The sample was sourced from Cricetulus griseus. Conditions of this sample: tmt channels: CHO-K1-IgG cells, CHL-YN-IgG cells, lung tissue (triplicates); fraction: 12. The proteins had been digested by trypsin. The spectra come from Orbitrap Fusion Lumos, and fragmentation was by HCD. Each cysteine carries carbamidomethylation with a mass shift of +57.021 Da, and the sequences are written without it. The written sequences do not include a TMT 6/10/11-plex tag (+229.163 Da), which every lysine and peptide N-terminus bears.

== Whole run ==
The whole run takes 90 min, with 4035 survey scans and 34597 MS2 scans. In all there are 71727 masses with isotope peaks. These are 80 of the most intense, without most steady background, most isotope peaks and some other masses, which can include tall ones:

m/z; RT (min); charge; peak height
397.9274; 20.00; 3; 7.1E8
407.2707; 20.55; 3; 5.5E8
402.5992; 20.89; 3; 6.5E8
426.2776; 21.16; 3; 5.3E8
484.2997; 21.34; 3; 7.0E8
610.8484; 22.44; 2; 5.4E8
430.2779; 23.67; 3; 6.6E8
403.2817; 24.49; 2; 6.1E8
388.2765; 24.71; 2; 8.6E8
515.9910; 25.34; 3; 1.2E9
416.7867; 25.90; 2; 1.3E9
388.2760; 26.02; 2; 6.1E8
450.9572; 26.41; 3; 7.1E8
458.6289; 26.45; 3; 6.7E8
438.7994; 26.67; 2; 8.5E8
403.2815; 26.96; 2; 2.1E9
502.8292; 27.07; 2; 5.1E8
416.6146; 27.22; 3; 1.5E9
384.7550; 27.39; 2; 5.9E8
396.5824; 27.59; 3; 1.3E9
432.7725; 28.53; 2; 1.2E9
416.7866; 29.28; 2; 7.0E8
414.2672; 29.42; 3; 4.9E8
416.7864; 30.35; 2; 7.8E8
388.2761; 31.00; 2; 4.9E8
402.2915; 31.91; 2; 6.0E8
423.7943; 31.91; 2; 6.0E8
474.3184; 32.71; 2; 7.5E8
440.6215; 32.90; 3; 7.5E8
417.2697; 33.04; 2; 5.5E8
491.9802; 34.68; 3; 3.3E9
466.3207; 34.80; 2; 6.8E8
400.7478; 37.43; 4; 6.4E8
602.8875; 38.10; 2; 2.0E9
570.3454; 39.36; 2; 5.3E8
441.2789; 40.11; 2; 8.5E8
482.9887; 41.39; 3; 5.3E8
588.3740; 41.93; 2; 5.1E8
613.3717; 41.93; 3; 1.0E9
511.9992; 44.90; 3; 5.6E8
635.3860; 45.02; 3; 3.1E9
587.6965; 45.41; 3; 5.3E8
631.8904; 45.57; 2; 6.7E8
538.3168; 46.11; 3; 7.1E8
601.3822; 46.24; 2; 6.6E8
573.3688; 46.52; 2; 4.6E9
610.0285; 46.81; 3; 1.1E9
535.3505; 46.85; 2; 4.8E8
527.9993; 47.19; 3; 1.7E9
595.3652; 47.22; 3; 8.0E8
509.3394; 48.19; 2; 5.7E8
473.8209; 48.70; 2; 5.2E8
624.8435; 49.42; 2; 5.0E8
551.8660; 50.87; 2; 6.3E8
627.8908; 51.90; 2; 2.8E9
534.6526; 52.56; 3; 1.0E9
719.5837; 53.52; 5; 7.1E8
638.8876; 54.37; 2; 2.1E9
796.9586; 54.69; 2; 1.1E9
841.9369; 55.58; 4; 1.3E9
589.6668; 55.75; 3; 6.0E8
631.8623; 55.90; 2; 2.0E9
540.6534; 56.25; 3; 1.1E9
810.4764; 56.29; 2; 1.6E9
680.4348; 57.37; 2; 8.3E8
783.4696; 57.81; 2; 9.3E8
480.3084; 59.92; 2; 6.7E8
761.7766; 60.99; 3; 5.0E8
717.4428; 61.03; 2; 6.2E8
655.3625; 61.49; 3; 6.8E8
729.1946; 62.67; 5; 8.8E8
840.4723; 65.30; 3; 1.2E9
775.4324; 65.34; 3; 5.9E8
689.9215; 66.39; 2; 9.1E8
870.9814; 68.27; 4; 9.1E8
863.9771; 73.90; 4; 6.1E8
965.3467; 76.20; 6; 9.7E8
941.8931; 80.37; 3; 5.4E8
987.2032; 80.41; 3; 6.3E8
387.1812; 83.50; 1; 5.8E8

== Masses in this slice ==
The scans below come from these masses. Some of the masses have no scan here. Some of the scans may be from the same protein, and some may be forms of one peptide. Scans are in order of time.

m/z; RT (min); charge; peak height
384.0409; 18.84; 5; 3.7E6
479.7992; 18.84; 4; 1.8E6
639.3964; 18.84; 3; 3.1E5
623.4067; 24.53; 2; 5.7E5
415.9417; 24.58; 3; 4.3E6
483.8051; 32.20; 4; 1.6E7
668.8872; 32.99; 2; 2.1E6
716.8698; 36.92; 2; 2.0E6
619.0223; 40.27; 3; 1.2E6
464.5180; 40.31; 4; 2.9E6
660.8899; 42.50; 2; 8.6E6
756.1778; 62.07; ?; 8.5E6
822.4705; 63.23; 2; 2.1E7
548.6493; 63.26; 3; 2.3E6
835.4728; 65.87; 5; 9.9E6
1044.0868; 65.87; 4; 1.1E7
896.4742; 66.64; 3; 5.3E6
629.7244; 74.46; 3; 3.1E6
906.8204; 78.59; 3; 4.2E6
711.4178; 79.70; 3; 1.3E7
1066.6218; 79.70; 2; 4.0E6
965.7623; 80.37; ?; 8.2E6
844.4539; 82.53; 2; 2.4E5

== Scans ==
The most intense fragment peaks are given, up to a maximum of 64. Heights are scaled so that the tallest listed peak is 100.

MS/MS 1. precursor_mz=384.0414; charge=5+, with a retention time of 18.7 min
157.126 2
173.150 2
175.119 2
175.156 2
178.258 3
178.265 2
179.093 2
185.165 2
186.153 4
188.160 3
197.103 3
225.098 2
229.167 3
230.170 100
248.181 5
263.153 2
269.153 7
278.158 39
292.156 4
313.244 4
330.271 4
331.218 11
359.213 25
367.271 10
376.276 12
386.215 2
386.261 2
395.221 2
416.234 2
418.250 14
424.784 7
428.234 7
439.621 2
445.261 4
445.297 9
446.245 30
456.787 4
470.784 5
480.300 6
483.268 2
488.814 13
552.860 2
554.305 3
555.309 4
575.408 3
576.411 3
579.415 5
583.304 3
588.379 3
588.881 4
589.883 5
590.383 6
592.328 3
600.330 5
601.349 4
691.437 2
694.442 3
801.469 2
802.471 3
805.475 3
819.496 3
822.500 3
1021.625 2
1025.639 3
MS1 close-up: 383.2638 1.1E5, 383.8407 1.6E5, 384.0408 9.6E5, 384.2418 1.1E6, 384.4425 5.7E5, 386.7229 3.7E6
What each peak is: 376.276 y1, 367.271 y2^2+, 424.784 y3^2+, 488.814 y4^2+, 445.297 y5^3+, 359.213 b1, 446.245 b2, 583.304 b3, 292.156 b3^2+, 470.784 b4^2+, 592.328 b6^2+, 395.221 b6^3+, 480.300 y4-NH3^2+, 428.234 b2-H2O, 331.218 a1, 418.250 a2, 555.309 a3, 601.349 internal KQD, 230.170 cleaved tag
Possible identities:
* ESHKQDKK (prob. 99%)
Source protein: Translation machinery-associated protein 16 (Tma16, A0A061IN09)

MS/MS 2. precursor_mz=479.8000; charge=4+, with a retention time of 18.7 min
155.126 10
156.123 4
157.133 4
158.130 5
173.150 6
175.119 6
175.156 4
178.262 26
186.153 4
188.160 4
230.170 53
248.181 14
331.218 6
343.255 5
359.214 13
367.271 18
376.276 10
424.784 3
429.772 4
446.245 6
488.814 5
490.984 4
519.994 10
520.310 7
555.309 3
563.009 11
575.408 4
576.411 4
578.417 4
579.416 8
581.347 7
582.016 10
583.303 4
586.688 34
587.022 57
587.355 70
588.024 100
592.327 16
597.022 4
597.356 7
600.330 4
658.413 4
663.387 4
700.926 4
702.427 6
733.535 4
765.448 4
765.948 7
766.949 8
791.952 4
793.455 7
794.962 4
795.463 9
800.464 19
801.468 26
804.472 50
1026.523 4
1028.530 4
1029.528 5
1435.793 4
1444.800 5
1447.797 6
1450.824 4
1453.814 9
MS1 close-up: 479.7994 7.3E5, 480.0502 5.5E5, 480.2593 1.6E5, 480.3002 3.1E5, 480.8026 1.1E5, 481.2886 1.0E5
The same neutral mass as scan 1, at another charge and at about the same time. Recurring here: scan 1's b1, b2, b3, b6^2+, y1, y2^2+, y3^2+ and y4^2+.
What each peak is: 376.276 y1, 733.535 y2, 367.271 y2^2+, 424.784 y3^2+, 488.814 y4^2+, 490.984 y6^3+, 519.994 y7^3+, 359.214 b1, 446.245 b2, 583.303 b3, 592.327 b6^2+, 331.218 a1, 555.309 a3, 230.170 cleaved tag
Possible identities:
* ESHKQDKK (prob. 90%)
Source protein: Translation machinery-associated protein 16 (Tma16, A0A061IN09)

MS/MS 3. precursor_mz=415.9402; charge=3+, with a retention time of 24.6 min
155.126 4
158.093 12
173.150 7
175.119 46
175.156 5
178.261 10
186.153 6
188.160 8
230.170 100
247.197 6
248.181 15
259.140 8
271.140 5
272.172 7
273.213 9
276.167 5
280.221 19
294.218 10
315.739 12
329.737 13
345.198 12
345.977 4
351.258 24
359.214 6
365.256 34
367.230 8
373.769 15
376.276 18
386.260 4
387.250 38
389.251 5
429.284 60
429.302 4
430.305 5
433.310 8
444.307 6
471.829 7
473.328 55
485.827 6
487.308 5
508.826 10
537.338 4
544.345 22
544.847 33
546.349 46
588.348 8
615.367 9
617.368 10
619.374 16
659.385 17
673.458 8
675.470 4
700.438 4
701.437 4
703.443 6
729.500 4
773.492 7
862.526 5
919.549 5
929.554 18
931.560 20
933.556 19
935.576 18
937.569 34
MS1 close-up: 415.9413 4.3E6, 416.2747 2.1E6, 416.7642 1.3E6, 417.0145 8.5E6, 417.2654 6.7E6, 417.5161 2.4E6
What each peak is: 175.119 y1, 276.167 y2, 389.251 y3, 588.348 y5, 659.385 y6, 294.218 b1^2+, 329.737 b2^2+, 729.500 b3, 365.256 b3^2+, 429.284 b4^2+, 485.827 b5^2+, 158.093 y1-NH3, 259.140 y2-NH3, 271.140 internal AAQ, 230.170 cleaved tag
Possible identities:
* KAAQITR (prob. 99%)
Source protein: Translation machinery-associated protein 16 (Tma16, A0A061IN09)

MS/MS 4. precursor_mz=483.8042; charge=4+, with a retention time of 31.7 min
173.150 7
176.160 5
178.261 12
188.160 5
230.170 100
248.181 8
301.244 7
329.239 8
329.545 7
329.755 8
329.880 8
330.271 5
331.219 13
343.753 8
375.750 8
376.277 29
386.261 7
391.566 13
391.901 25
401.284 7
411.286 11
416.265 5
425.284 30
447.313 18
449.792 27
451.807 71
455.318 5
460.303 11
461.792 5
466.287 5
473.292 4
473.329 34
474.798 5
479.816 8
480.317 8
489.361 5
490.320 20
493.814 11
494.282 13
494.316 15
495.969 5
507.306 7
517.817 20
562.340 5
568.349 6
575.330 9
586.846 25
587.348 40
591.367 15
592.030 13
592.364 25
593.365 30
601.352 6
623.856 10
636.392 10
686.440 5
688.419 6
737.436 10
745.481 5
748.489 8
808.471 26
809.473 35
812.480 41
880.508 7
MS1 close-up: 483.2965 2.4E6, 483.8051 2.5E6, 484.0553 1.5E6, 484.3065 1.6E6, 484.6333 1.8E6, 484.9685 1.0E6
What each peak is: 376.277 y1, 447.313 y2, 562.340 y3, 460.303 y4^2+, 517.817 y5^2+, 575.330 y6^2+, 623.856 y7^2+, 329.239 b1, 343.753 b2^2+, 449.792 b4^2+, 507.306 b5^2+, 495.969 b7^3+, 301.244 a1, 230.170 cleaved tag
Possible identities:
* VKPN[Deamidated]DKDAK (prob. 99%)
Source protein: Serine/threonine-protein phosphatase (LOC100761879, A0A9J7K1J8)

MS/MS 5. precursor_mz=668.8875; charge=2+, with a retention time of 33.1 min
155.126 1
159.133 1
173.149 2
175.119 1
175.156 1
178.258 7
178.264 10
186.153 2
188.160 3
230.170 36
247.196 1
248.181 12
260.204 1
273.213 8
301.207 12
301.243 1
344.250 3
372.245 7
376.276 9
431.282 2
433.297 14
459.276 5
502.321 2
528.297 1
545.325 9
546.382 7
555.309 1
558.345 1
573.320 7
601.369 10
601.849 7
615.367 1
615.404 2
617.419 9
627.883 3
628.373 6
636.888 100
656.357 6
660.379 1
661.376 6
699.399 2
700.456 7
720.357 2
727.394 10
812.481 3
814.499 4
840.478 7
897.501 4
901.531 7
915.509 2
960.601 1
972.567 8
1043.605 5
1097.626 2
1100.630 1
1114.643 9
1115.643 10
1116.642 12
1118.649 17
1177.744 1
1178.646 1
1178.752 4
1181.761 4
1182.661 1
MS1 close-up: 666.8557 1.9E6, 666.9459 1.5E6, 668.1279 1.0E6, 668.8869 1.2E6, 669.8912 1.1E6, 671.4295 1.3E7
What each peak is: 376.276 y1, 433.297 y2, 546.382 y3, 617.419 y4, 301.207 b1, 372.245 b2, 459.276 b3, 573.320 b4, 720.357 b5, 700.456 y5-CH4SO, 814.499 y6-CH4SO, 901.531 y7-CH4SO, 972.567 y8-CH4SO, 555.309 b4-H2O, 656.357 b5-CH4SO, 727.394 b6-CH4SO, 840.478 b7-CH4SO, 897.501 b8-CH4SO, 273.213 a1, 344.250 a2, 431.282 a3, 545.325 a4, 636.888 prec-CH4SO^2+, 660.379 prec-NH3^2+, 230.170 cleaved tag
Possible identities:
* AASNM[Oxidation]ALGK (prob. 99%)
Source protein: Serine/threonine-protein phosphatase (LOC100761879, A0A9J7K1J8)

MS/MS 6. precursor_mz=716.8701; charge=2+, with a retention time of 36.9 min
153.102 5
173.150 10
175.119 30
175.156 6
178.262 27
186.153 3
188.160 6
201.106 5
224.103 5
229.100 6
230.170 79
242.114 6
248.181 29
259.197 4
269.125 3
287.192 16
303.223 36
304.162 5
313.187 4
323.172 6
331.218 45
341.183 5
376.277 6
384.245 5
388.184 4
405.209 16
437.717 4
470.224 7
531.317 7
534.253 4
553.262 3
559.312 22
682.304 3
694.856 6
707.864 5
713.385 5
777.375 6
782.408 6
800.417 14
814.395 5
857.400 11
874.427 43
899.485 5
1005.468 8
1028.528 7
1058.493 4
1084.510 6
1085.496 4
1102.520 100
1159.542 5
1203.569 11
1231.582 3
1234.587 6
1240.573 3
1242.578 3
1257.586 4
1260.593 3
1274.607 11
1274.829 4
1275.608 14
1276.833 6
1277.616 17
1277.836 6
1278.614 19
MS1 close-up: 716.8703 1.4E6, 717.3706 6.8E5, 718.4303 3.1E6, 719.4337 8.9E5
What each peak is: 175.119 y1, 304.162 y2, 405.209 y3, 534.253 y4, 777.375 y7, 874.427 y8, 437.717 y8^2+, 1005.468 y9, 1102.520 y10, 331.218 b1, 559.312 b3, 713.385 b5, 800.417 b6, 899.485 b7, 1028.528 b8, 388.184 y3-NH3, 857.400 y8-NH3, 1084.510 y10-H2O, 1085.496 y10-NH3, 782.408 b6-H2O, 303.223 a1, 531.317 a3, 707.864 prec-H2O^2+, 201.106 internal PM-CO, 224.103 internal PGS-H2O, 229.100 internal PM, 242.114 internal PGS, 341.183 internal PGSV, 470.224 internal PGSVE, 230.170 cleaved tag
Possible identities:
* TPMPGSVETER (prob. 99%)
Source protein: Nuclear distribution protein nudE homolog 1 isoform X1 (Nde1, G3HFN0)

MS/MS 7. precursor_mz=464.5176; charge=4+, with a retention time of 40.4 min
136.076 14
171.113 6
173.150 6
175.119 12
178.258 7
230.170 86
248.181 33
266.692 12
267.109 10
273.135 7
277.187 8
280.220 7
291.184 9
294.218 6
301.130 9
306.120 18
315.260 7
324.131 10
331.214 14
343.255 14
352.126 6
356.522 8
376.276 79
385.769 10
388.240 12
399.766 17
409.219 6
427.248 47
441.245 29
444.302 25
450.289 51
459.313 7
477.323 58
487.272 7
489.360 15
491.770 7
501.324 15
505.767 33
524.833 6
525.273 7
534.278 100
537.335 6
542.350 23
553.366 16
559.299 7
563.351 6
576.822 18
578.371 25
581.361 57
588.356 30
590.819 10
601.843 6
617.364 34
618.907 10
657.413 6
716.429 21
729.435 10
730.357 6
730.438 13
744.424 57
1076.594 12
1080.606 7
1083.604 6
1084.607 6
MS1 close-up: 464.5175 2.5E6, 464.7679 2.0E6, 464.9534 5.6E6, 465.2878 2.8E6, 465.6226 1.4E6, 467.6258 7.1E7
What each peak is: 376.276 y1, 477.323 y2, 578.371 y3, 343.255 b1, 444.302 b2, 581.361 b3, 291.184 b3^2+, 744.424 b4, 441.245 b5^2+, 505.767 b6^2+, 534.278 b7^2+, 356.522 b7^3+, 590.819 b8^2+, 459.313 y2-H2O, 657.413 y4-H2O, 563.351 b3-H2O, 525.273 b7-H2O^2+, 315.260 a1, 553.366 a3, 716.429 a4, 171.113 internal GL, 267.109 internal HE, 273.135 internal HY-CO, 301.130 internal HY, 306.120 internal HEG-H2O, 324.131 internal HEG, 136.076 imm. Y, 230.170 cleaved tag
Possible identities:
* LTHYHEGLPTTK (prob. 99%)
Source protein: Procollagen-lysine,2-oxoglutarate 5-dioxygenase 1 (Plod1, A0A9J7GPM7)

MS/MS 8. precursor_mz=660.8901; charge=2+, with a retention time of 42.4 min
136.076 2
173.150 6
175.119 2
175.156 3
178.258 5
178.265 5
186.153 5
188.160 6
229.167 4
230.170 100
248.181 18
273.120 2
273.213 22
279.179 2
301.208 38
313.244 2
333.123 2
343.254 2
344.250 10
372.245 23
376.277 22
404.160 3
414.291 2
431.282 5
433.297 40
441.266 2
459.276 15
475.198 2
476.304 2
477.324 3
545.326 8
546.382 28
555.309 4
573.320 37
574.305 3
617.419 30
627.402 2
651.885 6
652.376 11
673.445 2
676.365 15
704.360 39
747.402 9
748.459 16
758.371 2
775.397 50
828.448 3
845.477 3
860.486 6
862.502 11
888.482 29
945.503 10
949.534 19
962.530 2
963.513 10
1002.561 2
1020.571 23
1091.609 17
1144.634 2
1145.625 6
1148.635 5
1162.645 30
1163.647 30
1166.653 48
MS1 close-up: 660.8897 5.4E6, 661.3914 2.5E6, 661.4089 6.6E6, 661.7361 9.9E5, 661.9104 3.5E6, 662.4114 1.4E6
Relative to scan 5, the neutral mass is about 15.99 Da lighter. Shared peaks include that scan's b1, b2, b3, b4, y1, y2, y3 and y4. Shifted by that mass: scan 5's b5 to 704.360.
What each peak is: 376.277 y1, 433.297 y2, 546.382 y3, 617.419 y4, 748.459 y5, 862.502 y6, 949.534 y7, 1020.571 y8, 301.208 b1, 372.245 b2, 459.276 b3, 573.320 b4, 704.360 b5, 775.397 b6, 888.482 b7, 945.503 b8, 845.477 y6-NH3, 1002.561 y8-H2O, 441.266 b3-H2O, 555.309 b4-H2O, 758.371 b6-NH3, 273.213 a1, 344.250 a2, 431.282 a3, 545.326 a4, 676.365 a5, 747.402 a6, 860.486 a7, 651.885 prec-H2O^2+, 652.376 prec-NH3^2+, 273.120 internal ASN, 333.123 internal SNM, 404.160 internal ASNM, 230.170 cleaved tag
Possible identities:
* AASNMALGK (prob. 99%)
Source protein: Serine/threonine-protein phosphatase (LOC100761879, A0A9J7K1J8)

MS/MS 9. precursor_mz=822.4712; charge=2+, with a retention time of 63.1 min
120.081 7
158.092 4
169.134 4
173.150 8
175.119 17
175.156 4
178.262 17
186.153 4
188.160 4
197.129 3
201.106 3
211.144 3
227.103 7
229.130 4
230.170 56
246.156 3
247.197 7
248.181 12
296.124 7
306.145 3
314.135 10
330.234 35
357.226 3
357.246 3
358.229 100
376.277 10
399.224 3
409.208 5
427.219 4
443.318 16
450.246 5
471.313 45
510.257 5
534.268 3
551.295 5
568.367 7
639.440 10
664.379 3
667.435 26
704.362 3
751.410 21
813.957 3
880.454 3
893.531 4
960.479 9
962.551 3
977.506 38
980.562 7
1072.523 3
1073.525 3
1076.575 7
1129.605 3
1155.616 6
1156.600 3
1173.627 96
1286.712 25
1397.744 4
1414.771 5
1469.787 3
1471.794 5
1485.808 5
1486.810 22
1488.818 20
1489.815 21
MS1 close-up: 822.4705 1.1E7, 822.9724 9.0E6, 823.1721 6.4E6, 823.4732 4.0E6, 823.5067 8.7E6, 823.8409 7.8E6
What each peak is: 175.119 y1, 246.156 y2, 450.246 y4, 551.295 y5, 664.379 y6, 751.410 y7, 880.454 y8, 977.506 y9, 1076.575 y10, 1173.627 y11, 1286.712 y12, 358.229 b1, 471.313 b2, 568.367 b3, 667.435 b4, 893.531 b6, 980.562 b7, 158.092 y1-NH3, 229.130 y2-NH3, 534.268 y5-NH3, 960.479 y9-NH3, 1155.616 y11-H2O, 1156.600 y11-NH3, 962.551 b7-H2O, 330.234 a1, 443.318 a2, 639.440 a4, 813.957 prec-NH3^2+, 169.134 internal PV-CO, 197.129 internal PV, 211.144 internal LP, 227.103 internal PE, 296.124 internal PES-H2O, 306.145 internal TGF, 314.135 internal PES, 427.219 internal PESI, 510.257 internal PVPES, 120.081 imm. F, 230.170 cleaved tag
Possible identities:
* QLPVPESITGFAR (prob. 99%)
Source protein: CDGSH iron-sulfur domain-containing protein 2 (Cisd2, A0A3L7IDG1)

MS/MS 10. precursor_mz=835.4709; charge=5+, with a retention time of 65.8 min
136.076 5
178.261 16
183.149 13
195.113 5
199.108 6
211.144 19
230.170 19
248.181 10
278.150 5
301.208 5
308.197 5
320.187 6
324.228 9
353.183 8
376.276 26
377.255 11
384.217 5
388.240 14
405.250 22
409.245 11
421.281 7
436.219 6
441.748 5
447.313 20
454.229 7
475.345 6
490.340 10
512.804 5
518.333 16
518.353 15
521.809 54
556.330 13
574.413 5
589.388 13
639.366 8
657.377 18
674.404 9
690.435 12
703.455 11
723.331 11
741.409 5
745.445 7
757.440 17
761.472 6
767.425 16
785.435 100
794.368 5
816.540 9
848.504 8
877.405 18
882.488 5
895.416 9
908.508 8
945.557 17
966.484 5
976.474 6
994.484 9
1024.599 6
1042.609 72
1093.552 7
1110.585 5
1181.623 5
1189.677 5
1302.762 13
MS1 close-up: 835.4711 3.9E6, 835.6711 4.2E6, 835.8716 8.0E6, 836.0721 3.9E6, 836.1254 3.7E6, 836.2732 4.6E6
What each peak is: 376.276 y1, 447.313 y2, 518.353 y3, 589.388 y4, 690.435 y5, 761.472 y6, 848.504 y7, 945.557 y8, 1042.609 y9, 521.809 y9^2+, 301.208 b1, 388.240 b2, 556.330 b4, 657.377 b5, 785.435 b6, 882.488 b7, 1189.677 b10, 1302.762 b11, 1024.599 y9-H2O, 512.804 y9-H2O^2+, 639.366 b5-H2O, 767.425 b6-H2O, 757.440 a6, 183.149 internal PL-CO, 195.113 internal PP, 199.108 internal PT, 211.144 internal PL, 308.197 internal PPL, 324.228 internal PLL, 353.183 internal PPSA, 405.250 internal PPPL, 409.245 internal PTPL, 421.281 internal PPLL, 454.229 internal PPSAT, 518.333 internal PPPLL, 230.170 cleaved tag
Possible identities:
* ASPATQPPPLLPPSATGPDATVVGSAPTPLLPPSATAAAK (prob. 90%)
Source protein: KH domain-containing, RNA-binding, signal transduction-associated protein 1 (Khdrbs1, G3H953)

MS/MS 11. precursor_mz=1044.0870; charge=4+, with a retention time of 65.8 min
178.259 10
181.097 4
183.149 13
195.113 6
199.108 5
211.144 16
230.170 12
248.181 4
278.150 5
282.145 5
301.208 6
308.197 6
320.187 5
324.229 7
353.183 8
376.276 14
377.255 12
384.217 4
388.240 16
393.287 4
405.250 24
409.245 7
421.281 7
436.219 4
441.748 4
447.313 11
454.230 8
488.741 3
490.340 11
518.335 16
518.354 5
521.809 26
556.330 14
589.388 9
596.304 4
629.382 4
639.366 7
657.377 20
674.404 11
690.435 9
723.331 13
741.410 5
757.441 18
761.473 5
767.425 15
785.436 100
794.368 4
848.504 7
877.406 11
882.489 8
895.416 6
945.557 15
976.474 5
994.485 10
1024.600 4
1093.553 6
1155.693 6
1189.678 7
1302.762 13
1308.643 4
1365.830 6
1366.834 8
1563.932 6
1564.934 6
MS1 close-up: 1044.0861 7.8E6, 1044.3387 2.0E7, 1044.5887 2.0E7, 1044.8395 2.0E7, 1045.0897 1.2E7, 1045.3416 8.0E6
Same neutral mass as scan 10, at another charge and at about the same time. Shared peaks include that scan's y2, y3, y4, y5, y6, y7, y8 and y9^2+.
What each peak is: 376.276 y1, 447.313 y2, 518.354 y3, 589.388 y4, 690.435 y5, 761.473 y6, 848.504 y7, 945.557 y8, 521.809 y9^2+, 1155.693 y10, 1365.830 y12, 1563.932 y14, 301.208 b1, 388.240 b2, 556.330 b4, 657.377 b5, 785.436 b6, 882.489 b7, 1189.678 b10, 1302.762 b11, 1024.600 y9-H2O, 639.366 b5-H2O, 767.425 b6-H2O, 629.382 a5, 757.441 a6, 181.097 internal PT-H2O, 183.149 internal PL-CO, 195.113 internal PP, 199.108 internal PT, 211.144 internal PL, 282.145 internal PPS, 308.197 internal PPL, 324.229 internal PLL, 353.183 internal PPSA, 405.250 internal PPPL, 409.245 internal PTPL, 421.281 internal PPLL, 454.230 internal PPSAT, 518.335 internal PPPLL, 230.170 cleaved tag, 1366.834 y12 isotope, 1564.934 y14 isotope
Possible identities:
* ASPATQPPPLLPPSATGPDATVVGSAPTPLLPPSATAAAK (prob. 99%)
Source protein: KH domain-containing, RNA-binding, signal transduction-associated protein 1 (Khdrbs1, G3H953)

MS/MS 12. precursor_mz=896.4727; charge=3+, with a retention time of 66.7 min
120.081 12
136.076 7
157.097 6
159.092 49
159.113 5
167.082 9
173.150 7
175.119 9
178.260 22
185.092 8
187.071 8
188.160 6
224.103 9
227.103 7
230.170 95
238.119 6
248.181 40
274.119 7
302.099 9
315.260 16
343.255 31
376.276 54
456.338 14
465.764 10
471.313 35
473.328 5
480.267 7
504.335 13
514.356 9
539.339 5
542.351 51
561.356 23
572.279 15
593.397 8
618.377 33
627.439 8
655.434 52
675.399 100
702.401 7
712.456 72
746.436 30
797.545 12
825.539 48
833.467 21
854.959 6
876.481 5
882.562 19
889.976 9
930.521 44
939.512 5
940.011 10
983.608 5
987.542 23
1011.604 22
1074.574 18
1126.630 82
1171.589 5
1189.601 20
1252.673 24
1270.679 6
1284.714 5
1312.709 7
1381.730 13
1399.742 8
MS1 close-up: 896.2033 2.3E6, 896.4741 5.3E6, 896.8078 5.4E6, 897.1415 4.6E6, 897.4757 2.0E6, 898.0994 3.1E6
What each peak is: 376.276 y1, 504.335 y2, 561.356 y3, 618.377 y4, 675.399 y5, 746.436 y6, 833.467 y7, 930.521 y8, 465.764 y8^2+, 987.542 y9, 1074.574 y10, 1189.601 y11, 343.255 b1, 471.313 b2, 542.351 b3, 655.434 b4, 712.456 b5, 825.539 b6, 882.562 b7, 1011.604 b8, 1126.630 b9, 1312.709 b10, 1399.742 b11, 1171.589 y11-H2O, 1381.730 b11-H2O, 315.260 a1, 514.356 a3, 627.439 a4, 797.545 a6, 983.608 a8, 1284.714 a10, 157.097 internal PS-CO, 167.082 internal PS-H2O, 185.092 internal PS, 187.071 internal GE, 274.119 internal WS, 302.099 internal GED, 159.092 imm. W, 230.170 cleaved tag
Possible identities:
* IQALGLGEDWSVDSGPSAGGGQK (prob. 99%)
Source protein: Procollagen-lysine,2-oxoglutarate 5-dioxygenase 1 (Plod1, A0A9J7GPM7)

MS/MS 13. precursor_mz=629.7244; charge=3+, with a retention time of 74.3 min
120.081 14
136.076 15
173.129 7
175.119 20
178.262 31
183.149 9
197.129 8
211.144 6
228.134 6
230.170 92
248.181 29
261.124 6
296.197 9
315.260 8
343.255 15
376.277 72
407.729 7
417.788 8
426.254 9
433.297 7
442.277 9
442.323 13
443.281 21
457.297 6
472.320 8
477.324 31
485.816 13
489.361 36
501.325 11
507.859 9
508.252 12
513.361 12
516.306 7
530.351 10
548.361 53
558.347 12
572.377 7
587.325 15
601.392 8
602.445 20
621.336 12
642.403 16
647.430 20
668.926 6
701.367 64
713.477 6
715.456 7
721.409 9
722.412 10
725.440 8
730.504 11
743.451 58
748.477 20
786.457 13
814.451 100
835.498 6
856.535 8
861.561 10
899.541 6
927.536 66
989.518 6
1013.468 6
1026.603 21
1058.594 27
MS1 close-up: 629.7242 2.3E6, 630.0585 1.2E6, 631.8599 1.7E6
What each peak is: 376.277 y1, 477.324 y2, 548.361 y3, 647.430 y4, 748.477 y5, 861.561 y6, 343.255 b1, 587.325 b3, 701.367 b4, 814.451 b5, 927.536 b6, 1026.603 b7, 530.351 y3-H2O, 315.260 a1, 786.457 a5, 899.541 a6, 228.134 internal NL, 230.170 cleaved tag
Possible identities:
* LEDNLLVLTVATK (prob. 99%)
Source protein: Procollagen-lysine,2-oxoglutarate 5-dioxygenase 1 (Plod1, A0A9J7GPM7)

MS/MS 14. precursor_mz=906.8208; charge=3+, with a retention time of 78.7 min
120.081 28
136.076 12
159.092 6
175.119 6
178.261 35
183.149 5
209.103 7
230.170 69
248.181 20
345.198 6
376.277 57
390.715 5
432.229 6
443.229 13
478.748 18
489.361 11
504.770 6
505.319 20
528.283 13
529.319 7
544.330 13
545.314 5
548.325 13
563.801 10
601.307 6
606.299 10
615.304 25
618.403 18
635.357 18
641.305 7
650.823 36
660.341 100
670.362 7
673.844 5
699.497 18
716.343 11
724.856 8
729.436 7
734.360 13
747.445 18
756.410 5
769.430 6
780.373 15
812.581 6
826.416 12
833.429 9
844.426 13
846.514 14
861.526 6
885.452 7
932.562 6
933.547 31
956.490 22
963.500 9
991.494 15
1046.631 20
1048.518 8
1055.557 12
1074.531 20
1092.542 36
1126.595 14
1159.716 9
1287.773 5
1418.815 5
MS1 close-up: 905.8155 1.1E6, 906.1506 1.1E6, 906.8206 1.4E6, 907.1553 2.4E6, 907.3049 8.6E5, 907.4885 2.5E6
What each peak is: 376.277 y1, 505.319 y2, 618.403 y3, 747.445 y4, 846.514 y5, 933.547 y6, 1046.631 y7, 1159.716 y8, 1287.773 y9, 1418.815 y10, 345.198 b1, 432.229 b2, 545.314 b3, 660.341 b4, 844.426 b6, 991.494 b7, 1092.542 b8, 615.304 b9^2+, 650.823 b10^2+, 716.343 b11^2+, 780.373 b12^2+, 729.436 y4-H2O, 826.416 b6-H2O, 1074.531 b8-H2O, 606.299 b9-H2O^2+, 963.500 a7, 209.103 internal HA, 641.305 internal PSFTHA, 120.081 imm. F, 230.170 cleaved tag
Possible identities:
* DSLDPSFTHAMQLLSVEIEK (prob. 99%)
Source protein: KH domain-containing, RNA-binding, signal transduction-associated protein 1 (Khdrbs1, G3H953)

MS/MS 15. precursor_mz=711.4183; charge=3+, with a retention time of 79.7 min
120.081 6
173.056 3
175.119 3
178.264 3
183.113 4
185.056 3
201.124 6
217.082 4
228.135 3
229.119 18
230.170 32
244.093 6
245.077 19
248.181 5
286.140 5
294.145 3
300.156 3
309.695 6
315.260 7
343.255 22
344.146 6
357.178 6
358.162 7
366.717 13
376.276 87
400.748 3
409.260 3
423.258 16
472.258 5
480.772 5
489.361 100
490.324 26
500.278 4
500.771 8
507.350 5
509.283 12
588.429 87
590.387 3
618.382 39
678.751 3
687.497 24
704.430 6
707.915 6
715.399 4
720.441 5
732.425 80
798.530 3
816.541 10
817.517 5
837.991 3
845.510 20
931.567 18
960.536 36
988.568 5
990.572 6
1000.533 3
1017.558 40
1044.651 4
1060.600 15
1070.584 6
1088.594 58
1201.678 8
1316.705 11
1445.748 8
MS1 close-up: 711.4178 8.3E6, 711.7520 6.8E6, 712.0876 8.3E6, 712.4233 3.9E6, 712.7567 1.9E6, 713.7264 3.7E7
What each peak is: 376.276 y1, 489.361 y2, 588.429 y3, 687.497 y4, 816.541 y5, 931.567 y6, 1044.651 y7, 343.255 b1, 490.324 b2, 618.382 b3, 732.425 b4, 845.510 b5, 960.536 b6, 1017.558 b7, 1088.594 b8, 1201.678 b9, 1316.705 b10, 1445.748 b11, 798.530 y5-H2O, 715.399 b4-NH3, 1000.533 b7-NH3, 1070.584 b8-H2O, 315.260 a1, 590.387 a3, 704.430 a4, 817.517 a5, 1060.600 a8, 173.056 internal DG, 201.124 internal LD-CO, 217.082 internal DE-CO, 228.135 internal NL, 229.119 internal LD, 244.093 internal DGA, 245.077 internal DE, 286.140 internal LDG, 300.156 internal ALD, 344.146 internal DEV, 357.178 internal LDGA, 358.162 internal LDE, 120.081 imm. F, 230.170 cleaved tag
Possible identities:
* IFQNLDGALDEVVLK (prob. 99%)
Source protein: Procollagen-lysine,2-oxoglutarate 5-dioxygenase 1 (Plod1, A0A9J7GPM7)

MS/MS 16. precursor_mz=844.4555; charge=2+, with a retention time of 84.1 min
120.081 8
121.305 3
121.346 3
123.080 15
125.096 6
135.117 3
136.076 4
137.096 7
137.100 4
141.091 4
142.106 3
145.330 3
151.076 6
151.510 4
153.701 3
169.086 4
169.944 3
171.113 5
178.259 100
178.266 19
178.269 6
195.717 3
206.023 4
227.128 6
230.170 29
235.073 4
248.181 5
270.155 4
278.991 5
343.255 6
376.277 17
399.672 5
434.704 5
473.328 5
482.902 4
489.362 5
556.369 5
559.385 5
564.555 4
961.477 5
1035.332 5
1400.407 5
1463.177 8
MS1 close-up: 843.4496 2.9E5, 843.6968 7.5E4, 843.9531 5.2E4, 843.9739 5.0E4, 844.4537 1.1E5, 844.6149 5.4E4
What each peak is: nothing assigned
Possible identities: no peptide assigned

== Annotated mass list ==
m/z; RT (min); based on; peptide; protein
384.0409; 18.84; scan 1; ESHKQDKK; Tma16
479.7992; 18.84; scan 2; ESHKQDKK; Tma16
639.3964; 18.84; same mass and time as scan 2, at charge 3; ESHKQDKK; Tma16
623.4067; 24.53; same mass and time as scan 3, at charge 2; KAAQITR; Tma16
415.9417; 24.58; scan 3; KAAQITR; Tma16
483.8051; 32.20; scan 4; VKPN[Deamidated]DKDAK; Serine/threonine-protein phosphatase (A0A9J7K1J8)
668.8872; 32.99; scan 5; AASNM[Oxidation]ALGK; Serine/threonine-protein phosphatase (A0A9J7K1J8)
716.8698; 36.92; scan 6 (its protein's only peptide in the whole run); TPMPGSVETER; Nde1 (rests on one peptide)
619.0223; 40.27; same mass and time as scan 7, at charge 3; LTHYHEGLPTTK; Plod1
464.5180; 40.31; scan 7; LTHYHEGLPTTK; Plod1
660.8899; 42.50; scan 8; AASNMALGK; Serine/threonine-protein phosphatase (A0A9J7K1J8)
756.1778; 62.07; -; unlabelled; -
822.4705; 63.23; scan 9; QLPVPESITGFAR; Cisd2
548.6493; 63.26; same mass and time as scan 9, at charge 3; QLPVPESITGFAR; Cisd2
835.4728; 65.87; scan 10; ASPATQPPPLLPPSATGPDATVVGSAPTPLLPPSATAAAK; Khdrbs1
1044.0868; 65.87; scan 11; ASPATQPPPLLPPSATGPDATVVGSAPTPLLPPSATAAAK; Khdrbs1
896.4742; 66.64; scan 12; IQALGLGEDWSVDSGPSAGGGQK; Plod1
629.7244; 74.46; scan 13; LEDNLLVLTVATK; Plod1
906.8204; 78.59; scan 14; DSLDPSFTHAMQLLSVEIEK; Khdrbs1
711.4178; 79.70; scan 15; IFQNLDGALDEVVLK; Plod1
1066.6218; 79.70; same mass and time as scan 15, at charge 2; IFQNLDGALDEVVLK; Plod1
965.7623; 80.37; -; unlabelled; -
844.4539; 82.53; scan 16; unlabelled; -

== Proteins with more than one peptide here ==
- Scans 1, 2 and 3: 2 peptides of Translation machinery-associated protein 16 (Tma16, A0A061IN09). These scans cover residues 61-75 of its 258 residues.
- Scans 4, 5 and 8: 2 peptides of Serine/threonine-protein phosphatase (LOC100761879, A0A9J7K1J8). These scans cover residues 103-111 and 125-133 of its 499 residues.
- Scans 7, 12, 13 and 15: 4 peptides of Procollagen-lysine,2-oxoglutarate 5-dioxygenase 1 (Plod1, A0A9J7GPM7). These scans cover residues 24-36, 55-77, 213-227 and 711-722 of its 734 residues.
- Scans 10, 11 and 14: 2 peptides of KH domain-containing, RNA-binding, signal transduction-associated protein 1 (Khdrbs1, G3H953). These scans cover residues 57-96 and 112-131 of its 443 residues.